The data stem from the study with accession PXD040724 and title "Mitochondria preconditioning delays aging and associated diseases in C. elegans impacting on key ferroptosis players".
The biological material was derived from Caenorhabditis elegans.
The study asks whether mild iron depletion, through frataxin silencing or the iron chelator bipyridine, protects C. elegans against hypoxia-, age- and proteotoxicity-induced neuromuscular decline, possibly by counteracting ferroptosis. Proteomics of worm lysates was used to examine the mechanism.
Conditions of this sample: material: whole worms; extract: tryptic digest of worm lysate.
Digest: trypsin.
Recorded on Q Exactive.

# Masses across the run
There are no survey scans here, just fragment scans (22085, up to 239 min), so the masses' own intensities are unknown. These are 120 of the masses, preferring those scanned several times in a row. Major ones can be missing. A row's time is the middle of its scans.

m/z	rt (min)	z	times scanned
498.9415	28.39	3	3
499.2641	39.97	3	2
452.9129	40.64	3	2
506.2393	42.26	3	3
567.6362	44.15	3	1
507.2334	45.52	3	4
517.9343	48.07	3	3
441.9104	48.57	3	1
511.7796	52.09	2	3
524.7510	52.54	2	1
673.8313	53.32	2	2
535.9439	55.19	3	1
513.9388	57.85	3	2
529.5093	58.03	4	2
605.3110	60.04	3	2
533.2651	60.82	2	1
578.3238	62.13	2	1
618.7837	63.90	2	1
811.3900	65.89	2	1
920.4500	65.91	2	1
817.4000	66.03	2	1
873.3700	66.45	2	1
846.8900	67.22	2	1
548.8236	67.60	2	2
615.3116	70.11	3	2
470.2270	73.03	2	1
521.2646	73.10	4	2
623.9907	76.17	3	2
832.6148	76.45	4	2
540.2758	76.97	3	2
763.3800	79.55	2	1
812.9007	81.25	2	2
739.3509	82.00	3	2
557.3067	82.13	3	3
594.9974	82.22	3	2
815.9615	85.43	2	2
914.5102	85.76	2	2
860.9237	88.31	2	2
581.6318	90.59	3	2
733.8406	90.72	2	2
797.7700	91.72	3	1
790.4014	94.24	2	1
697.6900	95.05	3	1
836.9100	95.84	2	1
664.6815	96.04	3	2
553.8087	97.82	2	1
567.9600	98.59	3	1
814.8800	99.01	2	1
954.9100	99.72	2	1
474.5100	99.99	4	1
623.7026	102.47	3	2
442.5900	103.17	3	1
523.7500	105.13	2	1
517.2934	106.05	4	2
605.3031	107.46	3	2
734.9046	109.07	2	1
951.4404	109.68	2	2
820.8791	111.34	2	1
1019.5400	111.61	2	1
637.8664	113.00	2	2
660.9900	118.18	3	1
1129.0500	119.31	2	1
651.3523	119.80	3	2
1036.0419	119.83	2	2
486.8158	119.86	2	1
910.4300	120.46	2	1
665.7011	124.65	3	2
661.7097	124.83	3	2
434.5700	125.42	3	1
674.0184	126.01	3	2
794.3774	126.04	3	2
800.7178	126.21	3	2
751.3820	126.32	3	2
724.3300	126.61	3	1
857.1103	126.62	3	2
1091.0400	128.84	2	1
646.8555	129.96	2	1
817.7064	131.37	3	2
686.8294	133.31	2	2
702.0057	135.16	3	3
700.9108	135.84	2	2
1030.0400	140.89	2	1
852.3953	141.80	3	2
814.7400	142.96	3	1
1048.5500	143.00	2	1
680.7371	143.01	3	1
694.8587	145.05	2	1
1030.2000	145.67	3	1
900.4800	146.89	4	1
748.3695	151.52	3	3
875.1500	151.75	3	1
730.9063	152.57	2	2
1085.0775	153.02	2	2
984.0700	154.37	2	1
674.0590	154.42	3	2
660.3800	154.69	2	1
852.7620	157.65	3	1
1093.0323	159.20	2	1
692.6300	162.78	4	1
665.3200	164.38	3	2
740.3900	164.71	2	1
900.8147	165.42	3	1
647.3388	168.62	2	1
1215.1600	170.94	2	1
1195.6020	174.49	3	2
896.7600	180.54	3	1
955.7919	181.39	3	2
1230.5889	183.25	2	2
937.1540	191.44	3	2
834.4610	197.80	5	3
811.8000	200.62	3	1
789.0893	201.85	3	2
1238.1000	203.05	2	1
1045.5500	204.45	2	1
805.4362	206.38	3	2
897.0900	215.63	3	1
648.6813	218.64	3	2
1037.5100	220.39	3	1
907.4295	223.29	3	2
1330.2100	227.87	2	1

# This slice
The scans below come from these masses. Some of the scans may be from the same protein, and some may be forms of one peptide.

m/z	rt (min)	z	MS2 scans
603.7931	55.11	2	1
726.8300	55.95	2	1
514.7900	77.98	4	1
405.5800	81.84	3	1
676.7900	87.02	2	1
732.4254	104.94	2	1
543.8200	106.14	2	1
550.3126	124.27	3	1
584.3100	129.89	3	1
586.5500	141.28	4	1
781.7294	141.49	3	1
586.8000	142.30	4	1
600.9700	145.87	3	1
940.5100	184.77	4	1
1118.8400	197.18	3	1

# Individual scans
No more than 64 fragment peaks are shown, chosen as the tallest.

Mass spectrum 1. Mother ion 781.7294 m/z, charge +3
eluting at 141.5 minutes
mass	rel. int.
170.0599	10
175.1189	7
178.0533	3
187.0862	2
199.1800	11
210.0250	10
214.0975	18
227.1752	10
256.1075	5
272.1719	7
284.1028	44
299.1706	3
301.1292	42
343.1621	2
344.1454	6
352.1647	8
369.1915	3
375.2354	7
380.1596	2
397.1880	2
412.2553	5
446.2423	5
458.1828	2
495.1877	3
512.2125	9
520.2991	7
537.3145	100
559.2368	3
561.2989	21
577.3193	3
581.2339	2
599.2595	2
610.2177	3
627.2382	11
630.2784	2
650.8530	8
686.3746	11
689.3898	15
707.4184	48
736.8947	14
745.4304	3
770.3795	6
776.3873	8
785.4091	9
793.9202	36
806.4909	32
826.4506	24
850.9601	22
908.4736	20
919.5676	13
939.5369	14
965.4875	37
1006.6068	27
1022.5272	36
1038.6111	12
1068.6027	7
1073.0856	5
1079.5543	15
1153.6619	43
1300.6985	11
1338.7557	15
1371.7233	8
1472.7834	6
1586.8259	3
Fragment annotation: b2-NH3 at 284.1028; b2 at 301.1292; y17 2+ at 965.4875; y14 2+ at 793.9202; y7 at 826.4506; y5 at 561.2989; y6 at 689.3898; y8 at 939.5369; y13 2+ at 736.8947; y9 at 1038.6111; y11 at 1300.6985; b5-NH3 at 627.2382; y12 2+ at 686.3746; y14-NH3 2+ at 785.4091; b4-NH3 at 512.2125; y11 2+ at 650.8530; y1 at 175.1189; y3 at 375.2354; y13 at 1472.7834; int(IDD) at 344.1454; y14 at 1586.8259; y10 2+ at 577.3193; b3-NH3 at 397.1880; int(NID) at 343.1621
Best hit: WNIDDINTAFDVLHKGESLR
Estimated probability: 0.99
Source protein: Alcohol dehydrogenase class-3 (adh-5, Q17335)

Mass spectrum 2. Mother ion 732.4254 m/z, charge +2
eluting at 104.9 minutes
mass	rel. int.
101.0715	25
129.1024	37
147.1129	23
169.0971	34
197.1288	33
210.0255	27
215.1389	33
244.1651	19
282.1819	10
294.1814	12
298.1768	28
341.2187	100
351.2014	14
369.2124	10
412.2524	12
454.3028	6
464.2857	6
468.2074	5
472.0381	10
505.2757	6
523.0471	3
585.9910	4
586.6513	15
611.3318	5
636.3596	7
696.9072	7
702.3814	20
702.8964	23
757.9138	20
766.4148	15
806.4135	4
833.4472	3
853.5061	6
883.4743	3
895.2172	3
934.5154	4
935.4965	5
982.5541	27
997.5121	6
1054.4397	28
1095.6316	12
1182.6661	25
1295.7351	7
Fragment annotation: y3 at 341.2187; y1-H2O at 129.1024; b2 at 169.0971; int(TI) at 215.1389; int(TI-H2O) at 197.1288; int(PLS) at 298.1768; y9 at 982.5541; y11 at 1182.6661; immonium Q at 101.0715; y1 at 147.1129; y2 at 244.1651; b4-H2O at 351.2014; y10 at 1095.6316; y4 at 412.2524; b4 at 369.2124; b3 at 282.1819; y12 at 1295.7351; y13 2+ at 696.9072; y8 at 853.5061; b5-H2O at 464.2857; b6 at 611.3318
Best hit: APLSIETIQVAPPK
Estimated probability: 0.99
Source protein: Alcohol dehydrogenase class-3 (adh-5, Q17335)

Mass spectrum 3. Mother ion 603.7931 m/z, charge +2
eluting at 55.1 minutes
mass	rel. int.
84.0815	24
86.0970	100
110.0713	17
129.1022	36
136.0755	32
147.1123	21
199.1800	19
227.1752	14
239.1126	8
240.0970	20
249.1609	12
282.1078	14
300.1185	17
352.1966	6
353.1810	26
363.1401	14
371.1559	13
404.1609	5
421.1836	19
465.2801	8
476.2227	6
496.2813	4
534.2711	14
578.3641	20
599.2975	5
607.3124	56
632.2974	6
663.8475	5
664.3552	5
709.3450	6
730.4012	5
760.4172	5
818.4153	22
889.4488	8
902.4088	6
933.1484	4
Fragment annotation: immonium L/I at 86.0970; y1-H2O at 129.1022; immonium K-NH3 at 84.0815; y7 at 818.4153; y1 at 147.1123; y3 at 421.1836; b3-H2O at 300.1185; y4 at 534.2711; b4-H2O at 371.1559; y8 at 889.4488; y3-NH3 at 404.1609
Best hit: [+42.0106]-SSTAGQVINC[+57.0215]K
Estimated probability: 0.99
Source protein: Alcohol dehydrogenase class-3 (adh-5, Q17335)

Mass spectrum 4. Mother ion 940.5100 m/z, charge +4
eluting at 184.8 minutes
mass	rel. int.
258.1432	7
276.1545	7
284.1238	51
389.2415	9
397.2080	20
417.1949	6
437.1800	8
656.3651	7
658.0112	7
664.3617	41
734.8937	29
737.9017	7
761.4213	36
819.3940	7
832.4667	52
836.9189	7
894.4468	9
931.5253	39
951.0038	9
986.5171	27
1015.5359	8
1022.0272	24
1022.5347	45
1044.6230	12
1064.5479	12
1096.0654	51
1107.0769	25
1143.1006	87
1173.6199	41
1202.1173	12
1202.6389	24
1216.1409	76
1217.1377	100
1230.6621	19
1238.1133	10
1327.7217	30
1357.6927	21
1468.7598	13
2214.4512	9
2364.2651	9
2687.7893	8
Fragment annotation: b24 2+ at 1216.1409; y7 at 832.4667; int(PGE) at 284.1238; y12 2+ at 664.3617; y8 at 931.5253; y6 at 761.4213; y12 at 1327.7217; b22 2+ at 1107.0769; b27 2+ at 1357.6927; int(PGEL) at 397.2080; y11 at 1230.6621; y9 at 1044.6230; y3 at 389.2415; y2 at 276.1545; y13 2+ at 737.9017; y2-H2O at 258.1432
Best hit: AGIPGAAGPHC[+57.0215]AIFNPLRVELAAFPGELVAMQLIEK as its M+1 isotope
Estimated probability: 0.90
Source protein: Eukaryotic translation initiation factor 3 subunit F (eif-3.F, Q18967)

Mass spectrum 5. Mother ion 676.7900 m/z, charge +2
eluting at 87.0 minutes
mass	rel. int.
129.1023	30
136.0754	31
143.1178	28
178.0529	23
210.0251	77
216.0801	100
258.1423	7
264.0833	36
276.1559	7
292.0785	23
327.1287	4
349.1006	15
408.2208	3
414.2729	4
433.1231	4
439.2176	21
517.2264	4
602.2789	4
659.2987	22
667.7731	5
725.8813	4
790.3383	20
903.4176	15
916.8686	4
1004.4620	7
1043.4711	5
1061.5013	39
Fragment annotation: y9 at 1061.5013; a2 at 264.0833; immonium Y at 136.0754; y1-H2O at 129.1023; b2 at 292.0785; y5 at 659.2987; y3 at 439.2176; y6 at 790.3383; b3 at 349.1006; y7 at 903.4176; y2-H2O at 258.1423; y2 at 276.1559; y8 at 1004.4620; precursor-H2O 2+ at 667.7731; y9-H2O at 1043.4711; y4 at 602.2789
Best hit: C[+57.0215]MGTLMGYYEK
Estimated probability: 0.99
Source protein: Eukaryotic translation initiation factor 3 subunit F (eif-3.F, Q18967)

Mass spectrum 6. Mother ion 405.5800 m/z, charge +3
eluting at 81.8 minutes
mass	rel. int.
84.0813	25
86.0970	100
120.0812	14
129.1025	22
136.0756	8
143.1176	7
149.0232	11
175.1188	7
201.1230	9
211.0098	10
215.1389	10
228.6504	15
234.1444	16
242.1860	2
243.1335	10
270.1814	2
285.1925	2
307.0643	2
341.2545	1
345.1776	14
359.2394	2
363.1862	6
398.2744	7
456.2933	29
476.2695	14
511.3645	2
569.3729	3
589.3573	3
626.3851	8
Fragment annotation: immonium L/I at 86.0970; immonium K-NH3 at 84.0813; y1-H2O at 129.1025; y2 at 234.1444; y4 at 476.2695; y3-H2O at 345.1776; int(IE-CO) at 215.1389; int(IE) at 243.1335; b6 at 626.3851; b4 at 398.2744; y3 at 363.1862; y5 at 589.3573; b5 at 511.3645; b2 at 242.1860; int(IVG) at 270.1814; b3 at 341.2545
Best hit: KIVGIDLIESK
Estimated probability: 0.90
Source protein: Alcohol dehydrogenase class-3 (adh-5, Q17335)

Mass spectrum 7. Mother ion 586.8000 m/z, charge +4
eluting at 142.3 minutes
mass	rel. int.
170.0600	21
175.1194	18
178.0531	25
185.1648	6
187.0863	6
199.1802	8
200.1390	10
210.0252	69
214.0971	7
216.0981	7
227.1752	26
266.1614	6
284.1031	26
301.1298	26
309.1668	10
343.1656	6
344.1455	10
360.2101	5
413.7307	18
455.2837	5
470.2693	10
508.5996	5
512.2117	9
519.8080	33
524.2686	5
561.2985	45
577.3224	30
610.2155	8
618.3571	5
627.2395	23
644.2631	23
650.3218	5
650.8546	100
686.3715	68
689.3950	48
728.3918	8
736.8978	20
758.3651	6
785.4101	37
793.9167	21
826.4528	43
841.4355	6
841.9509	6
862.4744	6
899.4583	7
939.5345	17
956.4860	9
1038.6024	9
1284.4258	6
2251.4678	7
Fragment annotation: y11 2+ at 650.8546; y12 2+ at 686.3715; y6 at 689.3950; y5 at 561.2985; y7 at 826.4528; y14-NH3 2+ at 785.4101; y9 2+ at 519.8080; y10 2+ at 577.3224; b2 at 301.1298; b2-NH3 at 284.1031; b5-NH3 at 627.2395; b5 at 644.2631; y14 2+ at 793.9167; y13 2+ at 736.8978; y7 2+ at 413.7307; y1 at 175.1194; y8 at 939.5345; int(IDD) at 344.1455; y8 2+ at 470.2693; y9 at 1038.6024; b4-NH3 at 512.2117; y17-H2O 2+ at 956.4860; y13-NH3 2+ at 728.3918; y16-NH3 2+ at 899.4583; int(NT) at 216.0981; y15-NH3 2+ at 841.9509; int(HK) at 266.1614
Best hit: WNIDDINTAFDVLHKGESLR as its M+1 isotope
Estimated probability: 0.99
Source protein: Alcohol dehydrogenase class-3 (adh-5, Q17335)

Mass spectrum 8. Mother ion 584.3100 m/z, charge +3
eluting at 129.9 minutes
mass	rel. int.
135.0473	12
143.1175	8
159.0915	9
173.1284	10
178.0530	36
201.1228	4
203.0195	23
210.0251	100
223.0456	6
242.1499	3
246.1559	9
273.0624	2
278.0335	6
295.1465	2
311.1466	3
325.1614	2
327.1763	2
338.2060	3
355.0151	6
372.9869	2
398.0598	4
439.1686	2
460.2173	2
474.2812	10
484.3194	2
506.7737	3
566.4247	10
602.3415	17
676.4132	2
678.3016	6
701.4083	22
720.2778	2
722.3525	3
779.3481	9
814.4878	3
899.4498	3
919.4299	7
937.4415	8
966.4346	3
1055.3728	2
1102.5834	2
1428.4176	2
Fragment annotation: y5 at 701.4083; y4 at 602.3415; y3 at 474.2812; immonium W at 159.0915; a2 at 143.1175; b9 at 937.4415; b9-H2O at 919.4299; b7 at 722.3525; y6 at 814.4878; y8-NH3 2+ at 506.7737; b9-H2O 2+ at 460.2173
Best hit: GILGHDEQSLVQWLR
Estimated probability: 0.90
Source protein: Golgi-specific brefeldin A-resistance guanine nucleotide exchange factor 1 homolog (gbf-1, G5EGS5)

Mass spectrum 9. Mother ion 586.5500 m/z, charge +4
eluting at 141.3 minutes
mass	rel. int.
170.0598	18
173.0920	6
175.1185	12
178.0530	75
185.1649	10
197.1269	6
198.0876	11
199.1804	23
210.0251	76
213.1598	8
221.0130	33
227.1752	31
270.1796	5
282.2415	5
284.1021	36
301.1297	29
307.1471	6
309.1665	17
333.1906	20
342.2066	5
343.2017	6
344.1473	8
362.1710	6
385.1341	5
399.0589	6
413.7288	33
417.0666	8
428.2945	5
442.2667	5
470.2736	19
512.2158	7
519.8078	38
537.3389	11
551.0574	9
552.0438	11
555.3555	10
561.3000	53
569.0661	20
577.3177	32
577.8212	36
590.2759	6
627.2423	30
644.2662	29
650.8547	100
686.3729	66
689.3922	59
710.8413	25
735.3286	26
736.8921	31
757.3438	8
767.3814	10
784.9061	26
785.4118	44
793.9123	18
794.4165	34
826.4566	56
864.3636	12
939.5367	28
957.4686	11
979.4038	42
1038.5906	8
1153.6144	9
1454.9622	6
The same neutral mass as scan 1, in a different charge state and at about the same time. Recurring here: that scan's y7, y8, y9, y10 2+, y11 2+, y12 2+, y13 2+ and y14 2+.
Fragment annotation: y11 2+ at 650.8547; y12 2+ at 686.3729; y6 at 689.3922; y7 at 826.4566; y5 at 561.3000; y14-NH3 2+ at 785.4118; y9 2+ at 519.8078; b2-NH3 at 284.1021; y10 2+ 13C at 577.8212; y14 2+ 13C at 794.4165; y7 2+ at 413.7288; y10 2+ at 577.3177; y13 2+ at 736.8921; b5-NH3 at 627.2423; b2 at 301.1297; b5 at 644.2662; y8 at 939.5367; y14-H2O 2+ at 784.9061; y8 2+ at 470.2736; y14 2+ at 793.9123; y1 at 175.1185; int(VL-CO) at 185.1649; y10 at 1153.6144; b6 at 757.3438; int(VL) at 213.1598; y9 at 1038.5906; int(IDD) at 344.1473; b4-NH3 at 512.2158; int(FDV) at 362.1710; int(TA) at 173.0920
Best hit: WNIDDINTAFDVLHKGESLR
Estimated probability: 0.99
Source protein: Alcohol dehydrogenase class-3 (adh-5, Q17335)

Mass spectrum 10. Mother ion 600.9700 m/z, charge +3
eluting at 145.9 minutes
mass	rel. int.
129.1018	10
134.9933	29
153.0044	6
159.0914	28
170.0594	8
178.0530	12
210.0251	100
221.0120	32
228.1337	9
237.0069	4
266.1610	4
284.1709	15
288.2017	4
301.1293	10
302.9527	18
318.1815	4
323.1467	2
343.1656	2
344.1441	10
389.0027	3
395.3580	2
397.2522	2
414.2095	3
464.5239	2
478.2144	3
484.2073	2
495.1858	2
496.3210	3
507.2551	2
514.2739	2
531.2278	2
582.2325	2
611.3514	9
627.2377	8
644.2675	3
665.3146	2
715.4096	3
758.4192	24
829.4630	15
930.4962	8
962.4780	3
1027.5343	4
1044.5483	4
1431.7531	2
Against scan 1, this peptide measures about 542.28 Da lighter. The peaks in common include that scan's b2. Moved by the same mass: that scan's y7 to 284.1709 (y2 here), y8 to 397.2522 (y3 here), y9 to 496.3210 (y4 here), y11 to 758.4192 (y6 here), y13 to 930.4962 (y8 here).
Fragment annotation: immonium W at 159.0914; y6 at 758.4192; y2 at 284.1709; y7 at 829.4630; y1-H2O at 129.1018; b2 at 301.1293; int(IDD) at 344.1441; y5 at 611.3514; y8 at 930.4962; b5-NH3 at 627.2377; y9-NH3 at 1027.5343; y2-H2O at 266.1610; y9 at 1044.5483; y4 at 496.3210; b5 at 644.2675; b3 at 414.2095; y3 at 397.2522
Best hit: WNIDDINTAFDVLHK
Estimated probability: 0.99
Source protein: Alcohol dehydrogenase class-3 (adh-5, Q17335)

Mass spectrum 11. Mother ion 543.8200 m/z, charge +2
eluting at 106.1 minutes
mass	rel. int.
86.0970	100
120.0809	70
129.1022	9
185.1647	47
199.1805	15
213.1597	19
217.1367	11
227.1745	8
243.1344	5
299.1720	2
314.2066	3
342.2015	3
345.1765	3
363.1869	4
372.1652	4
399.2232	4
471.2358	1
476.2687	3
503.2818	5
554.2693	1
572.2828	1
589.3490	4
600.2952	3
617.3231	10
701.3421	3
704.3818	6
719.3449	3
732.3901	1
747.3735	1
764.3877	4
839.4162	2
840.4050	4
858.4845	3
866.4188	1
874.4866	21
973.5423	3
Against scan 6, this peptide measures about 128.09 Da lighter. Shared peaks include that scan's y3, y4 and y5. Shifted by that mass: scan 6's b3 to 213.1597 (b2 here).
Fragment annotation: immonium L/I at 86.0970; a2 at 185.1647; y8 at 874.4866; b2 at 213.1597; int(LI-CO) at 199.1805; y1-H2O at 129.1022; int(LI) at 227.1745; y6 at 704.3818; int(IE) at 243.1344; y5 at 589.3490; int(GIDL) at 399.2232; y3 at 363.1869; int(IDL) at 342.2015; y3-H2O at 345.1765; y4 at 476.2687
Best hit: IVGIDLIESK
Estimated probability: 0.90
Source protein: Alcohol dehydrogenase class-3 (adh-5, Q17335)
Looks chimeric with: YAHVTFFFNGGLEK [z=3] - b3 at 372.1652; b4 at 471.2358; y5 at 503.2818; b5 at 572.2828; y6 at 617.3231; b6 at 719.3449; y7 at 764.3877; b7 at 866.4188

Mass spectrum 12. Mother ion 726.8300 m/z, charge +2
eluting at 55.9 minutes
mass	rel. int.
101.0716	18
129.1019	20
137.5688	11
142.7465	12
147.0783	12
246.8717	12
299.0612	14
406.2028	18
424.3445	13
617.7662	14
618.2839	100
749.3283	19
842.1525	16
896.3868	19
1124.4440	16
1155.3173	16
Fragment annotation: y6 at 618.2839; y7 at 749.3283; y8 at 896.3868; y4 at 406.2028; immonium Q at 101.0716; y12-H2O 2+ at 617.7662
Best hit: ISQGNGFMPDGSSR
Estimated probability: 0.90
Source protein: Alcohol dehydrogenase class-3 (adh-5, Q17335)

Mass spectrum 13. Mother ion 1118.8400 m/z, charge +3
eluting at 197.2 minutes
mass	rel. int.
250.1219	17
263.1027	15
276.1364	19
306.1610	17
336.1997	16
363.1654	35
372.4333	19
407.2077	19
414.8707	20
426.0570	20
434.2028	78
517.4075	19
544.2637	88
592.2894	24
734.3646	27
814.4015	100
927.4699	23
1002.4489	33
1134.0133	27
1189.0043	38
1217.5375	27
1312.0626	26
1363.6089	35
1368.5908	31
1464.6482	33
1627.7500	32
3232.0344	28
Fragment annotation: y7 at 814.4015; y4 at 544.2637; b4 at 434.2028; y20-NH3 2+ at 1189.0043; y11 at 1363.6089; b3 at 363.1654; y17 2+ at 1002.4489; y12 at 1464.6482; y13 at 1627.7500; y8 at 927.4699; int(FQ) at 276.1364; y3 at 407.2077; y2 at 306.1610; int(FD) at 263.1027
Best hit: SFQAWLVEQFDGGFDYTFEC[+57.0215]IGNVHTMR
Estimated probability: 0.90
Source protein: Alcohol dehydrogenase class-3 (adh-5, Q17335)

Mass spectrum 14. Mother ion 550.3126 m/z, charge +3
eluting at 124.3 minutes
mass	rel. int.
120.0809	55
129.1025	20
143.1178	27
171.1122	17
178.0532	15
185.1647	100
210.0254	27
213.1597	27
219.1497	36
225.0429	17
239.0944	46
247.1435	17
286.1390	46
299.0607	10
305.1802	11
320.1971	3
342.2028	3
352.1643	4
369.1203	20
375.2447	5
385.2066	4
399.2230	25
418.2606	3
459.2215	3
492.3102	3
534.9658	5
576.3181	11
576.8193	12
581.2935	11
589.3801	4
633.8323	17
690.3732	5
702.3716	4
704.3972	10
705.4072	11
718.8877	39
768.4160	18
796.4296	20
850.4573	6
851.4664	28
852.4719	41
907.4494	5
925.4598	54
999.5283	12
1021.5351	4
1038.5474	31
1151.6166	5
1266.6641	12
Against scan 11, the neutral mass is about 562.29 Da heavier. The peaks in common include that scan's b2. Moved by the same mass: scan 11's y3 to 925.4598 (y8 here), y4 to 1038.5474 (y9 here), y5 to 1151.6166 (y10 here), y6 to 1266.6641 (y11 here).
Fragment annotation: a2 at 185.1647; immonium F at 120.0809; y8 at 925.4598; int(GID) at 286.1390; y13 2+ at 718.8877; y9 at 1038.5474; b2 at 213.1597; int(GI-CO) at 143.1178; int(GIDL) at 399.2230; y1-H2O at 129.1025; y7 at 796.4296; y14 2+ at 768.4160; int(GI) at 171.1122; y11 2+ at 633.8323; y11 at 1266.6641; y10 2+ 13C at 576.8193; y10 2+ at 576.3181; y5 at 581.2935; y3 at 305.1802; y12 2+ at 690.3732; y8-H2O at 907.4494; y10 at 1151.6166; int(VGID) at 385.2066; y9-NH3 at 1021.5351; int(IDL) at 342.2028
Best hit: IVGIDLIESKFESAK
Estimated probability: 0.99
Source protein: Alcohol dehydrogenase class-3 (adh-5, Q17335)

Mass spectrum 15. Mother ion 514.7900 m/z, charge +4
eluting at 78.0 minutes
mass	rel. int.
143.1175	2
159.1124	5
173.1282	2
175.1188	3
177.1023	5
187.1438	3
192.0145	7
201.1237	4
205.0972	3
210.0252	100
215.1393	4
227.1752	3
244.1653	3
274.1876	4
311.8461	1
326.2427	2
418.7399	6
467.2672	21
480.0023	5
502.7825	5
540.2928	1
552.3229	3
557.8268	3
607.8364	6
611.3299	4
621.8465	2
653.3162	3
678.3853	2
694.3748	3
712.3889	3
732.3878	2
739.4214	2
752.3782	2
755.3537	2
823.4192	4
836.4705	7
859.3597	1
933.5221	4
Compared with scan 2, the neutral mass is about 592.29 Da heavier. Recurring here: that scan's b6. Moved by the same mass: scan 2's y1 to 739.4214 (y6 here), y2 to 836.4705 (y7 here), y3 to 933.5221 (y8 here).
Fragment annotation: y8 2+ at 467.2672; y7 at 836.4705; y7 2+ at 418.7399; y11-NH3 2+ at 607.8364; y9 2+ at 502.7825; y2 at 274.1876; b6 at 611.3299; y8 at 933.5221; b7-H2O at 694.3748; y1 at 175.1188; b7 at 712.3889; y10 2+ at 552.3229; y6 at 739.4214; y4 at 540.2928; y8 3+ at 311.8461
Best hit: APLSIETIQVAPPKAHEVR
Estimated probability: 0.90
Source protein: Alcohol dehydrogenase class-3 (adh-5, Q17335)

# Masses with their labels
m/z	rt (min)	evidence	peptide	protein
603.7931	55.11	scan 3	[+42.0106]-SSTAGQVINC[+57.0215]K	adh-5
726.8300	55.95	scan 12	ISQGNGFMPDGSSR	adh-5
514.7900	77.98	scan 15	APLSIETIQVAPPKAHEVR	adh-5
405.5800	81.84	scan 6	KIVGIDLIESK	adh-5
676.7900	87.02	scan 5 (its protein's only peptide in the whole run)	C[+57.0215]MGTLMGYYEK	eif-3.F (rests on one peptide)
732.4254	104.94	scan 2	APLSIETIQVAPPK	adh-5
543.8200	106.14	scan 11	IVGIDLIESK	adh-5
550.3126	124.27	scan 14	IVGIDLIESKFESAK	adh-5
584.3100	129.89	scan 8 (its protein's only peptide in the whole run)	GILGHDEQSLVQWLR	gbf-1 (rests on one peptide)
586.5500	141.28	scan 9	WNIDDINTAFDVLHKGESLR	adh-5
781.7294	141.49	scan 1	WNIDDINTAFDVLHKGESLR	adh-5
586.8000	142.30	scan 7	WNIDDINTAFDVLHKGESLR as its M+1 isotope	adh-5
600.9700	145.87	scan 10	WNIDDINTAFDVLHK	adh-5
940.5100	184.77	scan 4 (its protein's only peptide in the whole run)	AGIPGAAGPHC[+57.0215]AIFNPLRVELAAFPGELVAMQLIEK as its M+1 isotope	eif-3.F (rests on one peptide)
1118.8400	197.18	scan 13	SFQAWLVEQFDGGFDYTFEC[+57.0215]IGNVHTMR	adh-5

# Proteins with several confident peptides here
- Scans 1, 2, 3, 6, 7, 9, 10, 11, 12, 13, 14 and 15: 10 peptides of Alcohol dehydrogenase class-3 (adh-5, Q17335). These scans cover residues 2-12, 21-39, 119-132, 221-236, 256-283 and 357-376 of its 384 residues.
- Scans 4 and 5: 2 peptides of Eukaryotic translation initiation factor 3 subunit F (eif-3.F, Q18967). These scans cover residues 37-47 and 154-189 of its 294 residues.